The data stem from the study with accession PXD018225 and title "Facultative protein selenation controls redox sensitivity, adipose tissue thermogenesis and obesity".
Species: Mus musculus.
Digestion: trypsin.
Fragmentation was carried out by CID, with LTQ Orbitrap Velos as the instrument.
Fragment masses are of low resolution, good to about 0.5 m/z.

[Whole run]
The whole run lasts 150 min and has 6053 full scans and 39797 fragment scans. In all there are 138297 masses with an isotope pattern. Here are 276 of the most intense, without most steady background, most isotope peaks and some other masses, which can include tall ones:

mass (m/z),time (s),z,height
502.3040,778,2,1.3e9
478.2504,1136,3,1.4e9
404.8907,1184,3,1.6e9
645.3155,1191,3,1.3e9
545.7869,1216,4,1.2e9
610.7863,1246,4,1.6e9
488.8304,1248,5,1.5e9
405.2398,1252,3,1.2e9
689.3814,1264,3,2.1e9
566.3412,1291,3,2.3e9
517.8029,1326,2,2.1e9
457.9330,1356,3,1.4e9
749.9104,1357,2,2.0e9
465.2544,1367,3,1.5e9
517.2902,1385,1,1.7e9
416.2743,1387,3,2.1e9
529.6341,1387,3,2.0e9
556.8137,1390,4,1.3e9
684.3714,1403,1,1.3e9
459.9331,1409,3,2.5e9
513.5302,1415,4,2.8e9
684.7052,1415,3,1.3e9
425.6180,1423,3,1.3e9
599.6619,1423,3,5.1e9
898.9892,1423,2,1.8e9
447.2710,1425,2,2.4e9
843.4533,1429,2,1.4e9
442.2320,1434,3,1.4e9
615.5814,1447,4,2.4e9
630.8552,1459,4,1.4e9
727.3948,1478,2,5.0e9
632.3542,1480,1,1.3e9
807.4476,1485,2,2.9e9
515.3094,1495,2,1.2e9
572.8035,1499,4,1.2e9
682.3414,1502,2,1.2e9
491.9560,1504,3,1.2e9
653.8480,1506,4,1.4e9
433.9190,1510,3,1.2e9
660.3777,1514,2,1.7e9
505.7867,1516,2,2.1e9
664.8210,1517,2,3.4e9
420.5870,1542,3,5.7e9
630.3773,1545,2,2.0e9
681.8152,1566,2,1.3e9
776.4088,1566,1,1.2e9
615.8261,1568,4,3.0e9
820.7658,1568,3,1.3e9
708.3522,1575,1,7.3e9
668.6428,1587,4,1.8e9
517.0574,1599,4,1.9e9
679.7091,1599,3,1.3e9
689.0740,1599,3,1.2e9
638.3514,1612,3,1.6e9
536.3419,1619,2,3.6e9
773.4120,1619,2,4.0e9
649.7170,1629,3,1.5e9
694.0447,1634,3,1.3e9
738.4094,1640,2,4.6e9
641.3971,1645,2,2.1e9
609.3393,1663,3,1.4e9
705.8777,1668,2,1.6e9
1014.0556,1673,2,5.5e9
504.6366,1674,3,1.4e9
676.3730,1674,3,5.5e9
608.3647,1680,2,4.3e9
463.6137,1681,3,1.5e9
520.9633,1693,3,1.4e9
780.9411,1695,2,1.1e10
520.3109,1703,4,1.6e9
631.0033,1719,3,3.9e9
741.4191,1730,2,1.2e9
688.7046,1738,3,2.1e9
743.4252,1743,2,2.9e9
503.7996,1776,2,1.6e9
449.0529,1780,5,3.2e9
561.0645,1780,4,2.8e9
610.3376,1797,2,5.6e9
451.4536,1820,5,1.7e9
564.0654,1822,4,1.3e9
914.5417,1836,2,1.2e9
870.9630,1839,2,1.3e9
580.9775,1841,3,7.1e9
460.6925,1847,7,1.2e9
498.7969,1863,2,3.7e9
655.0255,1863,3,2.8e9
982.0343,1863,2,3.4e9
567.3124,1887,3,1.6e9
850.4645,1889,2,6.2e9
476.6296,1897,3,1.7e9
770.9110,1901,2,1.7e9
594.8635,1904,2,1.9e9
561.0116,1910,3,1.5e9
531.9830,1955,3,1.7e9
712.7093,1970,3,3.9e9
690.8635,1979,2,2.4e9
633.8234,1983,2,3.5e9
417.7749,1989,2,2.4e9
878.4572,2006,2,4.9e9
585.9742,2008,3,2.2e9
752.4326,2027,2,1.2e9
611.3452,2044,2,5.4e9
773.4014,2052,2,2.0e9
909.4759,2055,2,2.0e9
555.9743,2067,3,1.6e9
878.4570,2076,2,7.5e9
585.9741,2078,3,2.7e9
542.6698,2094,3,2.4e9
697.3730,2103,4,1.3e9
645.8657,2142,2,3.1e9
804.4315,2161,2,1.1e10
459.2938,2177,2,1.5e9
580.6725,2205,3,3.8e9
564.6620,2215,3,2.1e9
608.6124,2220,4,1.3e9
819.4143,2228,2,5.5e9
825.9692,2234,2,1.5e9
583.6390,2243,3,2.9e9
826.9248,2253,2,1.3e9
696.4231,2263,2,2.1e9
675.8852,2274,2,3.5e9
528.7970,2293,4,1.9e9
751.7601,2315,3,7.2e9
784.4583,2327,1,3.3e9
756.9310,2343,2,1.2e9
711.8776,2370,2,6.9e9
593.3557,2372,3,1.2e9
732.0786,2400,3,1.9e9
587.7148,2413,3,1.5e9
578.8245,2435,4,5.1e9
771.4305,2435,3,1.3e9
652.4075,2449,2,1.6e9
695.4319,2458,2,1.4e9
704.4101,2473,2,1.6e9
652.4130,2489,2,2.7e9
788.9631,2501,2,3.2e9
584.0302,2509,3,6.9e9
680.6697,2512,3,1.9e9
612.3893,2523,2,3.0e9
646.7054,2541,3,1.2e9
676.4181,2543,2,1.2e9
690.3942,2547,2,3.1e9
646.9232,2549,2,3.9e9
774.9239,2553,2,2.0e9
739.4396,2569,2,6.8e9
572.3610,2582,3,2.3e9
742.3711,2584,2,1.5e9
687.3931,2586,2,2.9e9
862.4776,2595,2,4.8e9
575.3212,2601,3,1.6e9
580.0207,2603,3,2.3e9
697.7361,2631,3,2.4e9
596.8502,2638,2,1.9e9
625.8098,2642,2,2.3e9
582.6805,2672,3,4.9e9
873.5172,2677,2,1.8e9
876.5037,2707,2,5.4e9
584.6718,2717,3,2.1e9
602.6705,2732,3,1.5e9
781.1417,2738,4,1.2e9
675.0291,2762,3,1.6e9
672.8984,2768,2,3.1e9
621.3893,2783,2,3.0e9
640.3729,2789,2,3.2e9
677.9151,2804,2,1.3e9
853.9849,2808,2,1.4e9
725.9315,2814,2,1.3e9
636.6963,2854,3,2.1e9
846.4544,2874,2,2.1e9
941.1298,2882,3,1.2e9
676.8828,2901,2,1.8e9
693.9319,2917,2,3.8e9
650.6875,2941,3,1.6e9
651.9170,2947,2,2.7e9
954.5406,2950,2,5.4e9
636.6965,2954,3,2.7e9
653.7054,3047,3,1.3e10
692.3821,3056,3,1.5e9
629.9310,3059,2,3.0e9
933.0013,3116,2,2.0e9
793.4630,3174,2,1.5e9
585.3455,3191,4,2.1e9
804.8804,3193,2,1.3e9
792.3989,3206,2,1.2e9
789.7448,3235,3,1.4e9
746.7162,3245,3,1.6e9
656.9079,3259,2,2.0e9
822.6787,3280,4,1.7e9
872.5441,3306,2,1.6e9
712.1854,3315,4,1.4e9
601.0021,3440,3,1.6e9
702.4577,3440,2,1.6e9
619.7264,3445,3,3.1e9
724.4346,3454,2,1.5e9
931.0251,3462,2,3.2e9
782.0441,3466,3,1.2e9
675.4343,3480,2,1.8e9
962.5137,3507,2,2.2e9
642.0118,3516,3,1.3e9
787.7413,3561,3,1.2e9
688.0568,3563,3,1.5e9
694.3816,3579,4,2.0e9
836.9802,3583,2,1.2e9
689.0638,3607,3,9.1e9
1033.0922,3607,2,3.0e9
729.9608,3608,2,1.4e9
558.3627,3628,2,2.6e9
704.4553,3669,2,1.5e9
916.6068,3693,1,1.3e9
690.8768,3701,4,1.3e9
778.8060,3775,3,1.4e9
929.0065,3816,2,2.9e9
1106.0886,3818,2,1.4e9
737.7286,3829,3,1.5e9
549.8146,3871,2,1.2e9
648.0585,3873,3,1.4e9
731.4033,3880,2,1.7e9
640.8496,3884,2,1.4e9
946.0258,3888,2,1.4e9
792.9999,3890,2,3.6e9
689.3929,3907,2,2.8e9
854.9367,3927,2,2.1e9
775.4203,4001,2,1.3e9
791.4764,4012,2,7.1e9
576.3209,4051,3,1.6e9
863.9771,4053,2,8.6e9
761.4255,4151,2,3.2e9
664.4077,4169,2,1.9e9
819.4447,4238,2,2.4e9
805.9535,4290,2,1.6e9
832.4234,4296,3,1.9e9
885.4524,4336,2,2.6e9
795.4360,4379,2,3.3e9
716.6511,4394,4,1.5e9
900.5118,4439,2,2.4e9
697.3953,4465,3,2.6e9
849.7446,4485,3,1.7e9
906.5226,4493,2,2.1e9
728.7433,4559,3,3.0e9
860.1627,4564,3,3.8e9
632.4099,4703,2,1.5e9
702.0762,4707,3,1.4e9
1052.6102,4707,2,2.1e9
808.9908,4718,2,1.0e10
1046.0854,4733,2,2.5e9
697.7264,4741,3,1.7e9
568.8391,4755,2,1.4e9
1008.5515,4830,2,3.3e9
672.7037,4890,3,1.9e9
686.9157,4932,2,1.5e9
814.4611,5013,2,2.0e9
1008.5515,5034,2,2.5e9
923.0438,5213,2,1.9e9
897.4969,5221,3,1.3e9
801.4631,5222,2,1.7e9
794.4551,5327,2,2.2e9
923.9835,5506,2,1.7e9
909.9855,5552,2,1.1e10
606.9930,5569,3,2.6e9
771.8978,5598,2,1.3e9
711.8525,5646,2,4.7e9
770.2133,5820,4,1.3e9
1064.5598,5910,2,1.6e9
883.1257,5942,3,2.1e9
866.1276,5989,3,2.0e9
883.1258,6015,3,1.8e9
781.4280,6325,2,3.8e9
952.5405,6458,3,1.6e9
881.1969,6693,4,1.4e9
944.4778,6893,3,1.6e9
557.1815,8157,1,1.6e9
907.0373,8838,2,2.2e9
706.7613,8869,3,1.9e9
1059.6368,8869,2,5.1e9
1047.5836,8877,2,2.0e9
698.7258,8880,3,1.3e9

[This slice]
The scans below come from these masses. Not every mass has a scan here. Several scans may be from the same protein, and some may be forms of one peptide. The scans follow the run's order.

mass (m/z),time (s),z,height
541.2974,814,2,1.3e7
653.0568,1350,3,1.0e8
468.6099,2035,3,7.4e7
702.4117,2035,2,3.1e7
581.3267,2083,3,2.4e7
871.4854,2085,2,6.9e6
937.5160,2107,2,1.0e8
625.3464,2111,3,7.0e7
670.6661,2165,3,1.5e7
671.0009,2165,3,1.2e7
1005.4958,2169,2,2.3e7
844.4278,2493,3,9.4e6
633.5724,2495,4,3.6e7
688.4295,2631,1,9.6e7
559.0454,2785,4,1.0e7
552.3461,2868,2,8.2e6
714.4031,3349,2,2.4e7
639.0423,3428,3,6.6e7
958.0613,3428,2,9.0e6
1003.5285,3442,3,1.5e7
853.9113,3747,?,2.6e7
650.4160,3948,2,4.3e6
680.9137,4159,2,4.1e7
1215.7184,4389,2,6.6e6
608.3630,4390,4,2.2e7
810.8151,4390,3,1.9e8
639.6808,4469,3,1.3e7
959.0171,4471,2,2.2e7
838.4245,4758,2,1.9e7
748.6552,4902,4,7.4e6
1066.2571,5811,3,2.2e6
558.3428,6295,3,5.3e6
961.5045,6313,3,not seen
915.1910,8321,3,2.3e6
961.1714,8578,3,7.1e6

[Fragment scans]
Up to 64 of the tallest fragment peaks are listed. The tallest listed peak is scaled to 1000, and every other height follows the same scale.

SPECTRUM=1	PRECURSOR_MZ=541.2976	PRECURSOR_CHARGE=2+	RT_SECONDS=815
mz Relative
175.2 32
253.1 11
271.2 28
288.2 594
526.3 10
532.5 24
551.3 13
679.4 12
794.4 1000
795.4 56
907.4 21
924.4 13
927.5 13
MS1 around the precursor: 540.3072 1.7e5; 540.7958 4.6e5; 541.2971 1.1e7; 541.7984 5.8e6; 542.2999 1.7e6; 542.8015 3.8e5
Potential peptides:
1. (tmt)-SAYQDIR: high, 99%
Matched peaks: y1 (175.2) | y2-NH3 (271.2) | y2 (288.2) | precursor-H2O 2+ (532.5) | b3 (551.3) | b4 (679.4) | b5 (794.4) | b5 isotope (795.4) | b6 (907.4)

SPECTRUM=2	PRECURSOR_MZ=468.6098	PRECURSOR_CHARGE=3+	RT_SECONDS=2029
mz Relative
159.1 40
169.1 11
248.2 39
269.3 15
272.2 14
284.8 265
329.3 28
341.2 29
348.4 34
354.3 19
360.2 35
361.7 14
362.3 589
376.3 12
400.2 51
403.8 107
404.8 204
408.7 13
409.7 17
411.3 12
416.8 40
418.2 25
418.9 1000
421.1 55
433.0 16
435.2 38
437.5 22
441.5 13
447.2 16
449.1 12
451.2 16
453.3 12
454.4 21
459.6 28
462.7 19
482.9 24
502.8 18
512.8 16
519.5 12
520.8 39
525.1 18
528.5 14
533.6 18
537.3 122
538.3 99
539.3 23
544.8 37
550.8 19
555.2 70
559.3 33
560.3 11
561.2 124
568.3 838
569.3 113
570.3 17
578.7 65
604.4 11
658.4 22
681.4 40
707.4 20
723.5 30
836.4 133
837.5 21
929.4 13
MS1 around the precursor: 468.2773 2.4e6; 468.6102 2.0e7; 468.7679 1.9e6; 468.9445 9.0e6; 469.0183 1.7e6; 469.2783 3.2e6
Potential peptides:
1. (tmt)-LGHWLPAAPGR: high, 99%
Matched peaks: immonium W (159.1) | y6 2+ (284.8) | y3 (329.3) | y7 2+ (341.2) | b4 2+ (362.3) | b5 2+ (418.9) | b3 (537.3) | y6 (568.3) | y6 isotope (569.3) | y7 (681.4) | b4 (723.5) | b5 (836.4) | b5 isotope (837.5)

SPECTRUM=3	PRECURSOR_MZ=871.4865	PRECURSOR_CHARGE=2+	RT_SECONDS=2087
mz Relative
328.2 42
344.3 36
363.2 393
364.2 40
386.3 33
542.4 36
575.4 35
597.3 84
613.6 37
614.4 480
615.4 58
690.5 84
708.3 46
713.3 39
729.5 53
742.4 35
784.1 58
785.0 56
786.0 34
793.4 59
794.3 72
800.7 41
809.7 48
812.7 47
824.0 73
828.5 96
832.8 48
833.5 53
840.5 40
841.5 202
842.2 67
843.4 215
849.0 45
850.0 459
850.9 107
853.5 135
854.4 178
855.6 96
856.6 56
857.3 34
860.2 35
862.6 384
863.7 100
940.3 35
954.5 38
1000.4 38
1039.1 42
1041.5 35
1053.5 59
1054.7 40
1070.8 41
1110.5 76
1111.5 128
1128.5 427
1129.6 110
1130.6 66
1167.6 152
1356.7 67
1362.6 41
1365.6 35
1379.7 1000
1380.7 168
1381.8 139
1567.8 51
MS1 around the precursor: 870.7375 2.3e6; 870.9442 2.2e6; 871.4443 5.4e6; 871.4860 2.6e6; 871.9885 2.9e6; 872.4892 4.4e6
Potential peptides:
1. (tmt)-RLDQVVLNPDGMR: high, 99%
Matched peaks: y3 (363.2) | y3 isotope (364.2) | b1 (386.3) | b3-NH3 (597.3) | b3 (614.4) | b3 isotope (615.4) | b10 2+ (690.5) | b4 (742.4) | b5 (841.5) | precursor-H2O 2+ (862.6) | y9 (1000.4) | b7 (1053.5) | b7 isotope (1054.7) | y10-H2O (1110.5) | y10-NH3 (1111.5) | y10 (1128.5) | y10 isotope (1129.6) | b8 (1167.6) | y12 (1356.7) | b10 (1379.7) | b10 isotope (1380.7) | b12 (1567.8)

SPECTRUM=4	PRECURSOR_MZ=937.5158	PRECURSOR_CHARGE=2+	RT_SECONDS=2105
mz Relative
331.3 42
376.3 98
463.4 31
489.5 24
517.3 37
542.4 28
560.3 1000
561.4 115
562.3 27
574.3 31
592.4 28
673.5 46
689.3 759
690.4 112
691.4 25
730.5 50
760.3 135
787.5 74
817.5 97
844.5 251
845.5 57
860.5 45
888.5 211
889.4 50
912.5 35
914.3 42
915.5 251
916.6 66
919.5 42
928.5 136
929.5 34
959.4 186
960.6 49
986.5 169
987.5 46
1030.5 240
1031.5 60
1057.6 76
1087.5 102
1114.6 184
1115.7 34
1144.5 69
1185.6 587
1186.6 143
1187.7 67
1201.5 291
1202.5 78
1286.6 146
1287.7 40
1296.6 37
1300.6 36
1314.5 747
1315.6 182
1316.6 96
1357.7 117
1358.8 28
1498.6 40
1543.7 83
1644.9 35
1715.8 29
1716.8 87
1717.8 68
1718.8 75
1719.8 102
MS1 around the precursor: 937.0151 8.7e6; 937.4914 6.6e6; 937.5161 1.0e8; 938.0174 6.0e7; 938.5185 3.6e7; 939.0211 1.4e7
Potential peptides:
1. (tmt)-TWGDAGAAAGGGIPSK(tmt): high, 99%
Matched peaks: b1 (331.3) | y1 (376.3) | y2 (463.4) | b2 (517.3) | y3-H2O (542.4) | y3 (560.3) | y3 isotope (561.4) | b3 (574.3) | y4 (673.5) | b4 (689.3) | b4 isotope (690.4) | y5 (730.5) | b5 (760.3) | y6 (787.5) | b6 (817.5) | y7 (844.5) | y7 isotope (845.5) | a7 (860.5) | b7 (888.5) | b7 isotope (889.4) | y8 (915.5) | y8 isotope (916.6) | precursor-H2O 2+ (928.5) | b8 (959.4) | b8 isotope (960.6) | y9 (986.5) | y9 isotope (987.5) | b9 (1030.5) | b9 isotope (1031.5) | y10 (1057.6) | b10 (1087.5) | y11 (1114.6) | y11 isotope (1115.7) | b11 (1144.5) | y12 (1185.6) | y12 isotope (1186.6) | b12 (1201.5) | b12 isotope (1202.5) | a13 (1286.6) | b13-H2O (1296.6) | y13 (1300.6) | b13 (1314.5) | b13 isotope (1315.6) | y14 (1357.7) | y14 isotope (1358.8) | b15 (1498.6) | y15 (1543.7)

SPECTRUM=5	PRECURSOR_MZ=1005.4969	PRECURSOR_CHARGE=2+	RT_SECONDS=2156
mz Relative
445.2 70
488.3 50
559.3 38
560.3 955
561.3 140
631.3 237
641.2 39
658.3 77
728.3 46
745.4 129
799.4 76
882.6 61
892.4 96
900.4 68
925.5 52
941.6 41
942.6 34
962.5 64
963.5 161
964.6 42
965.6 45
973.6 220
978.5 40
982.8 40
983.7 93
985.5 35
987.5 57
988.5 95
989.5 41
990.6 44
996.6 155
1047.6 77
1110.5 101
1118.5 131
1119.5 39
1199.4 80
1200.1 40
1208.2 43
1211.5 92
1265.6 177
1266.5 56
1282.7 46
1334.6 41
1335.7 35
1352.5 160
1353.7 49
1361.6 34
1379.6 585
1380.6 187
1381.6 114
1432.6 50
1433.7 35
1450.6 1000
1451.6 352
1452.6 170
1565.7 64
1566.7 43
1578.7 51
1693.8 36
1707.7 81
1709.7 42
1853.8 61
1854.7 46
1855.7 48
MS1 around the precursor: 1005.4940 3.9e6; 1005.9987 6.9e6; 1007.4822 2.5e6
Potential peptides:
1. (tmt)-SQDAPATFAFSPEEQR: high, 99%
Matched peaks: b2 (445.2) | b3 (560.3) | y4 (561.3) | b4 (631.3) | y5-NH3 (641.2) | y5 (658.3) | y6 (745.4) | b6 (799.4) | y7 (892.4) | b7 (900.4) | y8 (963.5) | y8 isotope (964.6) | precursor-H2O 2+ (996.6) | b8 (1047.6) | y9 (1110.5) | b9 (1118.5) | b9 isotope (1119.5) | y10 (1211.5) | b10 (1265.6) | b10 isotope (1266.5) | y11 (1282.7) | b11-H2O (1334.6) | b11 (1352.5) | b11 isotope (1353.7) | y12-H2O (1361.6) | y12 (1379.6) | y12 isotope (1380.6) | y13 (1450.6) | y13 isotope (1451.6) | y14 (1565.7) | y14 isotope (1566.7) | b13 (1578.7) | y15 (1693.8) | b14 (1707.7)

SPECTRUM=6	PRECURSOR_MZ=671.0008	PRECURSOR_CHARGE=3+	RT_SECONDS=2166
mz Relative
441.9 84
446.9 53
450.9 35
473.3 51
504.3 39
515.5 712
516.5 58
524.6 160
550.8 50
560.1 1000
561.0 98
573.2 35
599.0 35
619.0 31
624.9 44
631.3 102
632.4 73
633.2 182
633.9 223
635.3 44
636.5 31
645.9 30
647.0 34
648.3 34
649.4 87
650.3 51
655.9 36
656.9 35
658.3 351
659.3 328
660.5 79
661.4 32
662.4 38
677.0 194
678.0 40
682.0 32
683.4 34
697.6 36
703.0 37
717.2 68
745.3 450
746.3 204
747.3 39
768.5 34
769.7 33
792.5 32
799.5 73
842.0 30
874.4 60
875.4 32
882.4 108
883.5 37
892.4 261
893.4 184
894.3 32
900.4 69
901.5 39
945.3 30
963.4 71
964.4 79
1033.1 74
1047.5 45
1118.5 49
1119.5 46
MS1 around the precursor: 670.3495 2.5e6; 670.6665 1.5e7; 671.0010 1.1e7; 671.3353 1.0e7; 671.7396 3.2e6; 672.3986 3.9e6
Potential peptides:
1. (tmt)-SQDAPATFAFSPEEQR with an M+1 precursor: high, 99%
Matched peaks: b8-H2O 2+ (515.5) | b8 2+ (524.6) | b9 2+ (560.1) | b4 (631.3) | y5 (658.3) | b11 2+ (677.0) | y6 (745.3) | y6 isotope (746.3) | b6 (799.5) | y7-H2O (874.4) | b7-H2O (882.4) | y7 (892.4) | y7 isotope (893.4) | b7 (900.4) | b7 isotope (901.5) | y8 (963.4) | b8 (1047.5) | b9 (1118.5)

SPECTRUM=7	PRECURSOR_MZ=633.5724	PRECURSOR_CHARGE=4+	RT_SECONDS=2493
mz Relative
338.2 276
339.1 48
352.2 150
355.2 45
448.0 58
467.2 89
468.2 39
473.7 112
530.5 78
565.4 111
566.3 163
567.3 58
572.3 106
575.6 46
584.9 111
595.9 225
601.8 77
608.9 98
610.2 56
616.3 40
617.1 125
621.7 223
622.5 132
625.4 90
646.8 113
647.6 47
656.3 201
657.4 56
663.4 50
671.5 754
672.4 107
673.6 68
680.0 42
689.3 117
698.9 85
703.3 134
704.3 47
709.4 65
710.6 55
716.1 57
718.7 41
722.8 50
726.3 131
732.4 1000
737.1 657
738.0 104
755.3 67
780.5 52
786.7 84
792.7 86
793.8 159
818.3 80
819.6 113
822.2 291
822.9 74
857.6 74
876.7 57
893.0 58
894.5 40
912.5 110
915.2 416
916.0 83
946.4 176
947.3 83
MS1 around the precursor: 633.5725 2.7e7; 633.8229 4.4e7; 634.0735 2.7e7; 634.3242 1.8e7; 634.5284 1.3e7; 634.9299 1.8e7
Potential peptides:
1. (tmt)-MRPEQEELVMLGADHVEYR: high, 99%
Matched peaks: y2 (338.2) | y5 2+ (352.2) | y3 (467.2) | y8 2+ (473.7) | y9 2+ (530.5) | b7 2+ (565.4) | y4 (566.3) | y4 isotope (567.3) | y10 2+ (595.9) | b8 2+ (621.7) | b15 3+ (656.3) | b9 2+ (671.5) | b16 3+ (689.3) | y5 (703.3) | y5 isotope (704.3) | b17 3+ (732.4) | b10 2+ (737.1) | b18 3+ (786.7) | b11 2+ (793.8) | y6 (818.3) | b12 2+ or y14-H2O 2+ (822.2) | b13 2+ (857.6) | b14 2+ (915.2) | y8 (946.4) | y8 isotope (947.3)

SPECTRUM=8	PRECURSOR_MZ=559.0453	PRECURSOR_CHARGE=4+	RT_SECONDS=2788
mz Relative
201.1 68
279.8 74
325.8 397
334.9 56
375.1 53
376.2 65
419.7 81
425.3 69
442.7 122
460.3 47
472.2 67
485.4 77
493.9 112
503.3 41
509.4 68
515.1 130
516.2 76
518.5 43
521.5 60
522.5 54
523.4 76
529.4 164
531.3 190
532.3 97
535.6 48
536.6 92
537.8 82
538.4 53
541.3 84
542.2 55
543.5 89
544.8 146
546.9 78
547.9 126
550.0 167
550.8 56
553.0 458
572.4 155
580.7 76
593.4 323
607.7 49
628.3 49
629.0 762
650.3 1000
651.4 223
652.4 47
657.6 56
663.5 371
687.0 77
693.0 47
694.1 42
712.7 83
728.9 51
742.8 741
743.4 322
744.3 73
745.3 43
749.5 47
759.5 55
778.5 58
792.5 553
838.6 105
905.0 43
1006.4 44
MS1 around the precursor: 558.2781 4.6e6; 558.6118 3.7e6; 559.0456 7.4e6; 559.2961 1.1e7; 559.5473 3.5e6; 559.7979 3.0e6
Potential peptides:
1. (tmt)-RGDWELAQAC(nem)VPQLHR: high, 99%
Matched peaks: y5 2+ (325.8) | b6 2+ (493.9) | b7 2+ (529.4) | b3-NH3 (541.3) | y4 (553.0) | b8 2+ (593.4) | b9 2+ (629.0) | y5 (650.3) | y5 isotope (651.4) | b10 2+ (742.8) | y6 (749.5) | b11 2+ (792.5) | y13 2+ (838.6) | b13 2+ (905.0)

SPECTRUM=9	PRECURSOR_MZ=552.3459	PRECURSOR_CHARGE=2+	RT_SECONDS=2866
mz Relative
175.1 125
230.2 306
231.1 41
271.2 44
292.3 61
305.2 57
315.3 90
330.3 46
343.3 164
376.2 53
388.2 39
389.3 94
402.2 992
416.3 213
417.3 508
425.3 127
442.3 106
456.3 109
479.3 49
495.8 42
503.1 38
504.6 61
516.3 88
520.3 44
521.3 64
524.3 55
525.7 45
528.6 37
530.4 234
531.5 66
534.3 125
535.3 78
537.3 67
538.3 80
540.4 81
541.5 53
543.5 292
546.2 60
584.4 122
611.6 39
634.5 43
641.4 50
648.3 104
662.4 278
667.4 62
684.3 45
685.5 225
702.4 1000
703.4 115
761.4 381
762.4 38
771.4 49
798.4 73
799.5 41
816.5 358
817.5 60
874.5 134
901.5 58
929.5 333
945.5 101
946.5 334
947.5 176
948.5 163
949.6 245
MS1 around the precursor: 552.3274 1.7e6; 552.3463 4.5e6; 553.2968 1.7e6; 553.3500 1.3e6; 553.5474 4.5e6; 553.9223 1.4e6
Potential peptides:
1. (tmt)-ILQTMLR: high, 99%
Matched peaks: y1 (175.1) | y2-NH3 (271.2) | a1 (315.3) | b1 (343.3) | y3-NH3 (402.2) | b2 (456.3) | y4 (520.3) | precursor-H2O 2+ (543.5) | b3 (584.4) | y5 (648.3) | b4-H2O (667.4) | b4 (685.5) | y6 (761.4) | y6 isotope (762.4) | b5-H2O (798.4) | b5 (816.5) | b5 isotope (817.5) | b6 (929.5)

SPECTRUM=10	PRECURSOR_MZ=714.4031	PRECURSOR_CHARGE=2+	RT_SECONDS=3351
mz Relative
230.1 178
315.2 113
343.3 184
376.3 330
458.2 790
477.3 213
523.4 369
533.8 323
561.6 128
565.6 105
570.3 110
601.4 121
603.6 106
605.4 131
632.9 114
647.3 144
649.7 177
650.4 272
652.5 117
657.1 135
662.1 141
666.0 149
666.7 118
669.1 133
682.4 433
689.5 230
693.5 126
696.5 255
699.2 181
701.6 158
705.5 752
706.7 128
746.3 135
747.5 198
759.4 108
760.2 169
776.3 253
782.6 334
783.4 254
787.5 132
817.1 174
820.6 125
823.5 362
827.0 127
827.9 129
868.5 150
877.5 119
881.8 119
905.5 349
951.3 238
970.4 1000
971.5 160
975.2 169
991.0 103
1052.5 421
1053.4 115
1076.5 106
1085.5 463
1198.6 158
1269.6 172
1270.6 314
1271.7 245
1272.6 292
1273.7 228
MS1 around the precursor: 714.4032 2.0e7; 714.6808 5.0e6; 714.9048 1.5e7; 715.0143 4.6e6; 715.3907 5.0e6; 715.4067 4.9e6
Potential peptides:
1. (tmt)-IDFGNEFK(tmt): high, 99%
Matched peaks: a1 (315.2) | b1 (343.3) | y1 (376.3) | b2 (458.2) | y2 (523.4) | b3 (605.4) | y3 (652.5) | precursor-H2O 2+ (705.5) | b5-NH3 (759.4) | b5 (776.3) | y5 (823.5) | b6 (905.5) | y6 (970.4) | y6 isotope (971.5) | b7 (1052.5) | b7 isotope (1053.4) | y7 (1085.5)

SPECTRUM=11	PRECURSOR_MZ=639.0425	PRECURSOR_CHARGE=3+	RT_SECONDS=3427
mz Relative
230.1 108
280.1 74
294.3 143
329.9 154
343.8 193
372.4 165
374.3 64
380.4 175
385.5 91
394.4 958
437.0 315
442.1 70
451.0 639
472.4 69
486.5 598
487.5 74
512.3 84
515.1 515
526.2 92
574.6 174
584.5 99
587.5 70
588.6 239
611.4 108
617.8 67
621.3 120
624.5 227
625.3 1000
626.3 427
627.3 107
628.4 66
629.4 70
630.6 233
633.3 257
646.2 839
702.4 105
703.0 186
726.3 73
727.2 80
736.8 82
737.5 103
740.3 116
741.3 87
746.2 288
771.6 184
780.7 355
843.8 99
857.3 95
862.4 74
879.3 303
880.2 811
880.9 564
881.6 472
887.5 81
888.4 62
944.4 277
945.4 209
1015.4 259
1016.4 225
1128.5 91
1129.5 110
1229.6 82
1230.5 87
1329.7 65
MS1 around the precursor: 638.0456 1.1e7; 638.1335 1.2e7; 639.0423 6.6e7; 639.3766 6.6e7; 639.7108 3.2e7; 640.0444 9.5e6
Potential peptides:
1. (tmt)-K(tmt)VTIAGFDLSSYR: high, 99%
Matched peaks: b1 2+ (294.3) | b2 2+ (343.8) | b3 2+ (394.4) | b4 2+ (451.0) | b5 2+ (486.5) | y4 (512.3) | b6 2+ (515.1) | b1 (587.5) | b7 2+ (588.6) | y5 (625.3) | y5 isotope (626.3) | precursor-H2O 3+ (633.3) | b8 2+ (646.2) | b9 2+ (702.4) | y6 (740.3) | b10 2+ (746.2) | b11-H2O 2+ (780.7) | y7 (887.5) | y8 (944.4) | y8 isotope (945.4) | y9 (1015.4) | y10 (1128.5) | y11 (1229.6)

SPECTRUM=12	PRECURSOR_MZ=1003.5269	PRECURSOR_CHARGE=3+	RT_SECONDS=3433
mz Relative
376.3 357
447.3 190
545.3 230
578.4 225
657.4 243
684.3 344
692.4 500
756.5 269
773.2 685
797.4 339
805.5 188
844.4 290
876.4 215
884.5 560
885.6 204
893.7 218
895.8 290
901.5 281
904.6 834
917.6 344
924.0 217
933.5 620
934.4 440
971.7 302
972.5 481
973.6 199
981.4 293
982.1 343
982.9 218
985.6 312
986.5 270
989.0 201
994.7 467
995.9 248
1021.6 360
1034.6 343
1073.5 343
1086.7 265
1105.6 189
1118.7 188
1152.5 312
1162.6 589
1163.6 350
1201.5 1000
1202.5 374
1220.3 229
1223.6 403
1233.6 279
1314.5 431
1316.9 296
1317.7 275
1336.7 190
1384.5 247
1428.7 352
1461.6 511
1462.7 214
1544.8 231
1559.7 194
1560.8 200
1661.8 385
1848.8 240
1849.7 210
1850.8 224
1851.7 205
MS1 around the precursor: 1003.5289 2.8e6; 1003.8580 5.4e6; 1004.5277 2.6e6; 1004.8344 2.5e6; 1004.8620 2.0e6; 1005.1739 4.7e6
Potential peptides:
1. (tmt)-ENALVQMADGSQAQLAMSHLNGHK(tmt): high, 99%
Matched peaks: y1 (376.3) | b4 (657.4) | y4 (684.3) | b5 (756.5) | b13 2+ (773.2) | y5 (797.4) | y14 2+ (876.4) | b6 (884.5) | b6 isotope (885.6) | b15 2+ (893.7) | y15 2+ (904.6) | b17-H2O 2+ (985.6) | y17-NH3 2+ or y17-H2O 2+ (989.0) | b17 2+ (994.7) | y7 (1021.6) | b8 (1086.7) | y8 (1152.5) | b9 (1201.5) | b9 isotope (1202.5) | b21 2+ (1220.3) | y9 (1223.6) | b23 2+ or y23-H2O 2+ (1316.9) | y10 (1336.7) | b13 (1544.8)

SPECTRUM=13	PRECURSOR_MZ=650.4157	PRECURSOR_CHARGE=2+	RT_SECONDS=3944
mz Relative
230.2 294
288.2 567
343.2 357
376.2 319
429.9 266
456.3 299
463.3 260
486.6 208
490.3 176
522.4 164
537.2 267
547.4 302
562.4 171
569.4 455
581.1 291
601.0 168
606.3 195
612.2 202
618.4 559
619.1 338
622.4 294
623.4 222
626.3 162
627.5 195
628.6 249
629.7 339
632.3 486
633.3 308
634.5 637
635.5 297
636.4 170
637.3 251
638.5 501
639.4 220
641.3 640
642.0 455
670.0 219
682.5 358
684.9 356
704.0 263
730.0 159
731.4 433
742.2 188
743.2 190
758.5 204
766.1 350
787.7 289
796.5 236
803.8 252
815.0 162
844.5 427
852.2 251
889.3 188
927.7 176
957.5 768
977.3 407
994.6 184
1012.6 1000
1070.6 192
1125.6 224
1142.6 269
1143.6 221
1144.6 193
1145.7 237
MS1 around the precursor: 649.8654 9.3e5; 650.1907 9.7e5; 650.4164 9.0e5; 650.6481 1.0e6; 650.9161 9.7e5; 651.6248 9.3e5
Potential peptides:
1. (tmt)-LLLINSELR: high, 99%
Matched peaks: y2 (288.2) | b1 (343.2) | b2 (456.3) | b3 (569.4) | y5 (618.4) | precursor-H2O 2+ (641.3) | b4 (682.5) | y6 (731.4) | b5 (796.5) | y7 (844.5) | y8 (957.5) | b7-H2O (994.6) | b7 (1012.6) | b8 (1125.6)

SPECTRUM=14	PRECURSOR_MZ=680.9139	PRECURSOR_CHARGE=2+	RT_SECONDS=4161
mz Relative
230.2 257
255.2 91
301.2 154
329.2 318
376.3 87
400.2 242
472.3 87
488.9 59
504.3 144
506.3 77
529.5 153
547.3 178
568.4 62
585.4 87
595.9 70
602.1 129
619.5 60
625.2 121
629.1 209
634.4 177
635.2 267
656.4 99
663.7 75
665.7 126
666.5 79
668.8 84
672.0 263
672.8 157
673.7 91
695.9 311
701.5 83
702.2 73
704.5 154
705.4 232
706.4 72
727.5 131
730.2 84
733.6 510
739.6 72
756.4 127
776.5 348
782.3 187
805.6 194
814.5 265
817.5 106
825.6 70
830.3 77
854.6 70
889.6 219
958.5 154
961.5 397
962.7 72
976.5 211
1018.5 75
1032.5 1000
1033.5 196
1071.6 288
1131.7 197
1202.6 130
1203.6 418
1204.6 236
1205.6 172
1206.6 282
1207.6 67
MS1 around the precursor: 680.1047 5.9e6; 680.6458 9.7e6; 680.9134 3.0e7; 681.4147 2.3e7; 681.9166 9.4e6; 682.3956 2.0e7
Potential peptides:
1. (tmt)-VAFSAALSLPR: high, 99%
Matched peaks: y2-NH3 (255.2) | a1 (301.2) | b1 (329.2) | b2 (400.2) | y4 (472.3) | b3 (547.3) | y5-NH3 (568.4) | y5 (585.4) | b4 (634.4) | y6 (656.4) | precursor-H2O 2+ (672.0) | b5 (705.4) | b5 isotope (706.4) | y7 (727.5) | b6 (776.5) | y8 (814.5) | b7 (889.6) | b8-H2O (958.5) | y9 (961.5) | y9 isotope (962.7) | b8 (976.5) | y10 (1032.5) | y10 isotope (1033.5) | b9-H2O (1071.6)

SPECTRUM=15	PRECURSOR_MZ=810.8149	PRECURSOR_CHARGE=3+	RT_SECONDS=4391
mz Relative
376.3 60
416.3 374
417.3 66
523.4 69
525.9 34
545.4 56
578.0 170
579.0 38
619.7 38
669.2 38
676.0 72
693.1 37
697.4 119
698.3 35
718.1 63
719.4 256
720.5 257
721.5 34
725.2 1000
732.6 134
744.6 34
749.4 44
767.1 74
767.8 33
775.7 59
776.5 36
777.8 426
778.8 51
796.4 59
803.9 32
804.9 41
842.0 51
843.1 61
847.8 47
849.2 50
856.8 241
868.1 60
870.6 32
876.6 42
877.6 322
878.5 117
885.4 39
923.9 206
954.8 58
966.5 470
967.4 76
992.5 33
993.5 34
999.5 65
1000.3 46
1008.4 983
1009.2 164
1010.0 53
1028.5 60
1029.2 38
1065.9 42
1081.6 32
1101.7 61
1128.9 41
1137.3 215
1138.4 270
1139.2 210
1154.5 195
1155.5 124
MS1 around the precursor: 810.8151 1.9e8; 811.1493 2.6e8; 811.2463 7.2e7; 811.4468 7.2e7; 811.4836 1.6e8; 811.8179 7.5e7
Potential peptides:
1. (tmt)-ADPLALAAEK(tmt)DGTPVFK(tmt): high, 99%
Matched peaks: y1 (376.3) | b2 (416.3) | b2 isotope (417.3) | y2 (523.4) | b5 (697.4) | b5 isotope (698.3) | y4 (719.4) | b11 2+ (777.8) | b13 2+ (856.8) | y6 (877.6) | y6 isotope (878.5) | y7 (992.5) | y15 2+ (1008.4) | b9 (1081.6)

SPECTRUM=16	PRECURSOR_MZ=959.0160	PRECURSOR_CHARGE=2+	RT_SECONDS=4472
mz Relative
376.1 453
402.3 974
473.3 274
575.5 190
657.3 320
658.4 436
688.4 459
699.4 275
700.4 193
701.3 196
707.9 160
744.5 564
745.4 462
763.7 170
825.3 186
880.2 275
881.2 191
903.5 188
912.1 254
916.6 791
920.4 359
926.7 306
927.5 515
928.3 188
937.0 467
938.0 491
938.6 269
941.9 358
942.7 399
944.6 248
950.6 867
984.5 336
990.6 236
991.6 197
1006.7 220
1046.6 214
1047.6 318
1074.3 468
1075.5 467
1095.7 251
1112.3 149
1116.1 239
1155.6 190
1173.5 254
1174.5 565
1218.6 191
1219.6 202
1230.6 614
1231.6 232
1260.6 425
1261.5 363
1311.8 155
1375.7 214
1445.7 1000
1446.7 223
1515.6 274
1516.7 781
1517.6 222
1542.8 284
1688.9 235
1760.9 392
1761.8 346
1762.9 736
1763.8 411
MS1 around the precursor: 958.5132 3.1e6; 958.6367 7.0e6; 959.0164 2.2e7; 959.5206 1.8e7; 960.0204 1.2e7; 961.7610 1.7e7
Potential peptides:
1. (tmt)-GDAPEC(nem)FVSPLAK(tmt): high, 99%
Matched peaks: y1 (376.1) | b2 (402.3) | b3 (473.3) | y4 (657.3) | b5 (699.4) | y5 (744.5) | b6 (927.5) | b6 isotope (928.3) | y7 (990.6) | a7 (1046.6) | b7 (1074.3) | b8-H2O (1155.6) | b8 (1173.5) | y8 (1218.6) | b9 (1260.6) | b9 isotope (1261.5) | y11 (1515.6)

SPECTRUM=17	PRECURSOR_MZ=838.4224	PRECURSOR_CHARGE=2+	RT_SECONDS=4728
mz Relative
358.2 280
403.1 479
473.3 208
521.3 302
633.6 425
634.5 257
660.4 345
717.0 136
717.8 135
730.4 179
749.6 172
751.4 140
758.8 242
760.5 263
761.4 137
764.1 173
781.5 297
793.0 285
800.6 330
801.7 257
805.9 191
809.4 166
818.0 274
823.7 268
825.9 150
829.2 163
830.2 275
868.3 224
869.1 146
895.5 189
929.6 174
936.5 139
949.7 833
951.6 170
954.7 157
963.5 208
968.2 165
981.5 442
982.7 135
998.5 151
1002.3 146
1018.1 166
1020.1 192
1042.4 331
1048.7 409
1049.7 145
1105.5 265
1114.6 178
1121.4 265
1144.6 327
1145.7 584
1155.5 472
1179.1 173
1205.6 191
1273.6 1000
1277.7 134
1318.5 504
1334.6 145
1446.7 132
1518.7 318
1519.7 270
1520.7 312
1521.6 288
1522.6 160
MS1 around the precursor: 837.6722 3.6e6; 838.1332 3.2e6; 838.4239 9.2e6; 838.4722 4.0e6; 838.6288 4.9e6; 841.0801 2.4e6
Potential peptides:
1. (tmt)-QYLFSLYEC(nem)R: high, 99%
Matched peaks: b1 (358.2) | y2 (403.1) | b2 (521.3) | b4 (781.5) | b5 (868.3) | y6 (895.5) | b6-H2O (963.5) | b6 (981.5) | b6 isotope (982.7) | y7 (1042.4) | b7 (1144.6) | y8 (1155.5) | b8 (1273.6) | y9 (1318.5)

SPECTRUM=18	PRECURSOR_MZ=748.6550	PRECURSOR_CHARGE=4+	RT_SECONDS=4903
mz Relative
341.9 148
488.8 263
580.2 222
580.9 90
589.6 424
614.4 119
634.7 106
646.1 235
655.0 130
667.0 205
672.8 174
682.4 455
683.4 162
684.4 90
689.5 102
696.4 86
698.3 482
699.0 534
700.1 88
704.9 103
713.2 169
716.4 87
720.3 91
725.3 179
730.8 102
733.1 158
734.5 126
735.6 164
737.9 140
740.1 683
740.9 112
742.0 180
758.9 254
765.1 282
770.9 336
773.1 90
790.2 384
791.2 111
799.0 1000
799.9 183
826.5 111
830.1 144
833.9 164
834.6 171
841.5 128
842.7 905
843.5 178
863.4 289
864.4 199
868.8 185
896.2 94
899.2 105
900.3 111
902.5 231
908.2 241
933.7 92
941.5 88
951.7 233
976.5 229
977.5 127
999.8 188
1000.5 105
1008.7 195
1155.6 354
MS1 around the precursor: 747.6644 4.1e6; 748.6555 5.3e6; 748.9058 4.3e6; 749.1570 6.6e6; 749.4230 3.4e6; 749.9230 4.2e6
Potential peptides:
1. (tmt)-FEEDIINSMSNSPATSK(tmt)PPVTLR: fairly high, 90%
Matched peaks: y6 2+ (341.9) | y6 (682.4) | y6 isotope (683.4) | y11 2+ (698.3) | y12 2+ (742.0) | b12-H2O 2+ or y13-H2O 2+ (790.2) | y13 2+ or b12 2+ (799.0) | y14 2+ (842.7) | b5 (863.4) | b5 isotope (864.4) | y15 2+ (908.2) | b15 2+ (933.7) | y16 2+ (951.7) | b6 (976.5) | b6 isotope (977.5) | y17 2+ (1008.7) | b17 2+ (1155.6)

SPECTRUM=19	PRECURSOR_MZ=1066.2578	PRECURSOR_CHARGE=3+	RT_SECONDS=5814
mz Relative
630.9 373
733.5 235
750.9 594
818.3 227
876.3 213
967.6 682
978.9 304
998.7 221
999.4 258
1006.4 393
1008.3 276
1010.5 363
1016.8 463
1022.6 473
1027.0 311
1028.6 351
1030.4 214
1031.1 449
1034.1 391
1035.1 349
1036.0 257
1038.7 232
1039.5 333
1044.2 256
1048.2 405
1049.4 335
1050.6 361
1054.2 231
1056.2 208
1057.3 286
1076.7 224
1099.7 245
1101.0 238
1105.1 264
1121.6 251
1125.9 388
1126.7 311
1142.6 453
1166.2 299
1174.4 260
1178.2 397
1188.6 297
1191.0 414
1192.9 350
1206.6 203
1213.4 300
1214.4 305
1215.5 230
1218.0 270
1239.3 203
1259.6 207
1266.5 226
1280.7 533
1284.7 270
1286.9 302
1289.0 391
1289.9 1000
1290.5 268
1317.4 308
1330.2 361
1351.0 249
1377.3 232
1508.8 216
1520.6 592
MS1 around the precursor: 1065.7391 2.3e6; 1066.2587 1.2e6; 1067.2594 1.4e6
Potential peptides:
1. (ac)-AANSQGNFDGK(tmt)FEALDLAELTK(tmt)K(tmt): low, 60%
Matched peaks: y2 (733.5) | y17 3+ (876.3) | y22 3+ (1028.6) | y5 (1076.7) | y14 2+ or b19 2+ (1125.9) | y15-H2O 2+ (1174.4) | b12 (1508.8)

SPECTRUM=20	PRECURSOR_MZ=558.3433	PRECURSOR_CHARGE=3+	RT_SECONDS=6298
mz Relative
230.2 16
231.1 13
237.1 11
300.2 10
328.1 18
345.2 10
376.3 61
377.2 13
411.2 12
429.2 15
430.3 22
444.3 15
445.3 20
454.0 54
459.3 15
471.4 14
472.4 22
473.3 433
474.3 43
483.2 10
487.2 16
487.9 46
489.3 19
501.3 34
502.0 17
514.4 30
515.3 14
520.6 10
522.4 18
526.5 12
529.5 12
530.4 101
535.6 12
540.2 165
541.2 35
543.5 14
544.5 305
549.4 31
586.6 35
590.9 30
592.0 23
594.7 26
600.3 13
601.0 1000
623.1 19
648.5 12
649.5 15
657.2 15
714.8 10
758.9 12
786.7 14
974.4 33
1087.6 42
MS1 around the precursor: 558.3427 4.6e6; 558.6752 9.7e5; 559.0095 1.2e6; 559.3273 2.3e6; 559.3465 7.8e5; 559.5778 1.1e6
Potential peptides:
1. (tmt)-QISDLMGLIPK(tmt): high, 99%
Matched peaks: y1 (376.3) | y1 isotope (377.2) | y2 (473.3) | y2 isotope (474.3) | b7 2+ (487.9) | y7 2+ (501.3) | a3 (530.4) | b3-H2O (540.2) | b8 2+ (544.5) | y8-H2O 2+ (549.4) | y3 (586.6) | b9 2+ (601.0) | b7 (974.4) | b8 (1087.6)

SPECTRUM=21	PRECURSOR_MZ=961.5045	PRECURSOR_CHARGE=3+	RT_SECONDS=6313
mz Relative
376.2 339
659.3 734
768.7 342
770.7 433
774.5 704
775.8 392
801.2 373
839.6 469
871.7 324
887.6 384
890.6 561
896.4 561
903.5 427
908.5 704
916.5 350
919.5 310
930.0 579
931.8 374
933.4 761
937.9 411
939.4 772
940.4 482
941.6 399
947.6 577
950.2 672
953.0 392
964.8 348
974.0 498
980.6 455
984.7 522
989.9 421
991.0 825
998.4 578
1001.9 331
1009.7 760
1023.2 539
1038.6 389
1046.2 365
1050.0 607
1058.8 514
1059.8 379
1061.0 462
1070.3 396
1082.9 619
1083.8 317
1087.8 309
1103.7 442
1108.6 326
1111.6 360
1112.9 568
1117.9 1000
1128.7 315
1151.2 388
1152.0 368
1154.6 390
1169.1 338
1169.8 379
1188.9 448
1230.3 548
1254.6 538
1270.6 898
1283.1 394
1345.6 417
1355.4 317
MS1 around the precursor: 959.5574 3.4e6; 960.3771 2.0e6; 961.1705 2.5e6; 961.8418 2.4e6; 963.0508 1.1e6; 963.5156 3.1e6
Potential peptides:
1. (tmt)-NNFSDTGNFGFGIQ(deam)EHIDLGIK(tmt): very low, 20%
2. (tmt)-NNFSDTGN(deam)FGFGIQEHIDLGIK(tmt): very low, 15%
3. (tmt)-NNFSDTGNFGFGIQEHIDLGIK(tmt) with an M+1 precursor: very low, 5%
Matched peaks (top candidate): y1 (376.2) | y4 or y16 3+ (659.3) | y5 (774.5) | y6 (887.6) | b6 (908.5) | b15 2+ (930.0) | b16 2+ (998.4) | y17 2+ (1038.6) | b18 2+ (1112.9) | b19 2+ (1169.1) | y21 2+ (1270.6)

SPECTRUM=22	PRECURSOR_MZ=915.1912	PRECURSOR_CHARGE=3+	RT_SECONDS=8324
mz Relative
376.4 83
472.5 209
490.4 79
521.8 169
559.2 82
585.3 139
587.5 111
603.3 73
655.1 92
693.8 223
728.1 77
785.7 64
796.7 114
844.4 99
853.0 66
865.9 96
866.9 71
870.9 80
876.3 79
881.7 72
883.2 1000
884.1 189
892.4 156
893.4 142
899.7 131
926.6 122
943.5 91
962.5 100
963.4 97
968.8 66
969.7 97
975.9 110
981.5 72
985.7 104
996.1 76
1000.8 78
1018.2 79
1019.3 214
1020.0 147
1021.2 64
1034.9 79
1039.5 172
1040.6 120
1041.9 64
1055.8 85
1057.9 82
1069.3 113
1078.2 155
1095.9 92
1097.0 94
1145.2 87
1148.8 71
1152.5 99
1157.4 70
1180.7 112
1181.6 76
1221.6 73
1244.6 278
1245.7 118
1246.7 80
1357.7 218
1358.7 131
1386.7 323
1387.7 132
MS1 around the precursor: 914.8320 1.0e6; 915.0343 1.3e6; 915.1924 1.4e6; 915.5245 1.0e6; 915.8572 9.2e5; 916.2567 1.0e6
Potential peptides:
1. (tmt)-TVEPFASVIALPHLFSSEVNK(tmt): high, 99%
Matched peaks: b3 (559.2) | y10 2+ (693.8) | b12 2+ (728.1) | b13 2+ (796.7) | b14 2+ (853.0) | y14-H2O 2+ (883.2) | y6 (892.4) | b15 2+ or y15-H2O 2+ (926.6) | y7 (1039.5) | y7 isotope (1040.6) | b18 2+ (1078.2) | y8 (1152.5) | y19 2+ (1157.4) | b10 (1244.6) | b10 isotope (1245.7) | b11 (1357.7) | b11 isotope (1358.7) | y10 (1386.7) | y10 isotope (1387.7)

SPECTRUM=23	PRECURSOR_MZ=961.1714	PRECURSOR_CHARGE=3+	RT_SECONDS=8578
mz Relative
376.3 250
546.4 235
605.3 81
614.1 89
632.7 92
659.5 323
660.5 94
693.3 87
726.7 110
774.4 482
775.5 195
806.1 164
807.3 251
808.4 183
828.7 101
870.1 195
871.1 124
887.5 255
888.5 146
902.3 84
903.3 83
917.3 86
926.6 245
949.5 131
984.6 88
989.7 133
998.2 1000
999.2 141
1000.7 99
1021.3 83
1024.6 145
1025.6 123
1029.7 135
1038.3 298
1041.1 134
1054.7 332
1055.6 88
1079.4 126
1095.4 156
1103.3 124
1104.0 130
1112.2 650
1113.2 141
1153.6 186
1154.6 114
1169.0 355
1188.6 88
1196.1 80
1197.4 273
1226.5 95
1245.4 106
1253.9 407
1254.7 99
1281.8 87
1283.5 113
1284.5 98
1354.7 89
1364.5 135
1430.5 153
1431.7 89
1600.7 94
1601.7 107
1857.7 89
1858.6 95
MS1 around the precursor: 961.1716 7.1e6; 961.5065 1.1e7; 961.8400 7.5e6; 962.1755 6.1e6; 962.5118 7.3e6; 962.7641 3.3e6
Potential peptides:
1. (tmt)-NNFSDTGNFGFGIQEHIDLGIK(tmt): high, 99%
Matched peaks: y1 (376.3) | y3 (546.4) | b3 (605.3) | y4 (659.5) | y4 isotope (660.5) | y11 2+ (726.7) | y5 (774.4) | y5 isotope (775.5) | b5 (807.3) | y13 2+ (828.7) | y6 (887.5) | y6 isotope (888.5) | y14 2+ (902.3) | b16 2+ (998.2) | y7 (1024.6) | y17 2+ (1038.3) | b17 2+ (1054.7) | b8 (1079.4) | y18 2+ (1095.4) | b18 2+ (1112.2) | y8 (1153.6) | y8 isotope (1154.6) | b19 2+ (1169.0) | b20 2+ (1197.4) | b9 (1226.5) | b21 2+ (1253.9) | y9 (1281.8) | b10 (1283.5) | b10 isotope (1284.5) | b11 (1430.5) | b11 isotope (1431.7) | b13 (1600.7) | b13 isotope (1601.7) | b15 (1857.7) | b15 isotope (1858.6)

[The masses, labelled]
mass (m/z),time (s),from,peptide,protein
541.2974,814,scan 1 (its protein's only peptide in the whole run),(tmt)-SAYQDIR,Cd1d1 (or a close relative) (rests on one peptide)
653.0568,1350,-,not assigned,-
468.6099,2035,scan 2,(tmt)-LGHWLPAAPGR,Emilin1
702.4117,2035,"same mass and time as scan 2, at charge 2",(tmt)-LGHWLPAAPGR,Emilin1
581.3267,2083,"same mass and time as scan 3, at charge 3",(tmt)-RLDQVVLNPDGMR,Zfyve26
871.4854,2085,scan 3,(tmt)-RLDQVVLNPDGMR,Zfyve26
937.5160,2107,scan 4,(tmt)-TWGDAGAAAGGGIPSK(tmt),Prkar2b
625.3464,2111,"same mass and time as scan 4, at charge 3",(tmt)-TWGDAGAAAGGGIPSK(tmt),Prkar2b
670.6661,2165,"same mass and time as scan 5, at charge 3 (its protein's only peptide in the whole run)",(tmt)-SQDAPATFAFSPEEQR,Cemip2 (rests on one peptide)
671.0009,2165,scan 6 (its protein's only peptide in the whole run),(tmt)-SQDAPATFAFSPEEQR with an M+1 precursor,Cemip2 (rests on one peptide)
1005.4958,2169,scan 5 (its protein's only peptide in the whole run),(tmt)-SQDAPATFAFSPEEQR,Cemip2 (rests on one peptide)
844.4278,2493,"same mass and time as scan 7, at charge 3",(tmt)-MRPEQEELVMLGADHVEYR,Tpst2
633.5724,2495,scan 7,(tmt)-MRPEQEELVMLGADHVEYR,Tpst2
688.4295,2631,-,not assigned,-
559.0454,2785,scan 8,(tmt)-RGDWELAQAC(nem)VPQLHR,Zfyve26
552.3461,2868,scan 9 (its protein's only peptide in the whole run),(tmt)-ILQTMLR,Ints4 (rests on one peptide)
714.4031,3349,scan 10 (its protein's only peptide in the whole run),(tmt)-IDFGNEFK(tmt),Dapk1 (rests on one peptide)
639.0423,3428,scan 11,(tmt)-K(tmt)VTIAGFDLSSYR,Tpst2
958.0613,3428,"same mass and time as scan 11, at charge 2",(tmt)-K(tmt)VTIAGFDLSSYR,Tpst2
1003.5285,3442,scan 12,(tmt)-ENALVQMADGSQAQLAMSHLNGHK(tmt),Ptbp1
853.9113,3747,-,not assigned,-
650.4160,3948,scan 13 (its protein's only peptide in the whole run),(tmt)-LLLINSELR,Rilp (rests on one peptide)
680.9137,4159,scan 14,(tmt)-VAFSAALSLPR,Emilin1
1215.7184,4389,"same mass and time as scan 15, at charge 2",(tmt)-ADPLALAAEK(tmt)DGTPVFK(tmt),Aldh1l2
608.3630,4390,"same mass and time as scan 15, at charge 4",(tmt)-ADPLALAAEK(tmt)DGTPVFK(tmt),Aldh1l2
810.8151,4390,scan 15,(tmt)-ADPLALAAEK(tmt)DGTPVFK(tmt),Aldh1l2
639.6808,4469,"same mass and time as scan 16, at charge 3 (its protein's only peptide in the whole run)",(tmt)-GDAPEC(nem)FVSPLAK(tmt),Mthfd1l (rests on one peptide)
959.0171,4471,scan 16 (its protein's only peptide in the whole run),(tmt)-GDAPEC(nem)FVSPLAK(tmt),Mthfd1l (rests on one peptide)
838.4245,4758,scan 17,(tmt)-QYLFSLYEC(nem)R,Psmd6
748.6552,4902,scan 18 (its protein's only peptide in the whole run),(tmt)-FEEDIINSMSNSPATSK(tmt)PPVTLR,Pcbp3 (rests on one peptide)
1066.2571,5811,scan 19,(ac)-AANSQGNFDGK(tmt)FEALDLAELTK(tmt)K(tmt) (uncertain),"Fundc2, if the peptide is right"
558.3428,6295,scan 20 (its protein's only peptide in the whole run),(tmt)-QISDLMGLIPK(tmt),Ubr5 (rests on one peptide)
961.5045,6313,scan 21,(tmt)-NNFSDTGNFGFGIQ(deam)EHIDLGIK(tmt) (only a guess),"Rpl11, if the peptide is right"
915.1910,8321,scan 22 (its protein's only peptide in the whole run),(tmt)-TVEPFASVIALPHLFSSEVNK(tmt),Mrpl1 (rests on one peptide)
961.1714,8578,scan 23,(tmt)-NNFSDTGNFGFGIQEHIDLGIK(tmt),Rpl11

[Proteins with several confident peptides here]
- Scans 2 and 14: 2 peptides of EMILIN-1 (Emilin1, Q99K41). These scans cover residues 436-446 and 872-882 of its 1017 residues.
- Scans 3 and 8: 2 peptides of Zinc finger FYVE domain-containing protein 26 (Zfyve26, Q5DU37). These scans cover residues 26-41 and 1000-1012 of its 2529 residues.
- Scans 7 and 11: 2 peptides of Protein-tyrosine sulfotransferase 2 (Tpst2, O88856). These scans cover residues 44-62 and 195-207 of its 376 residues.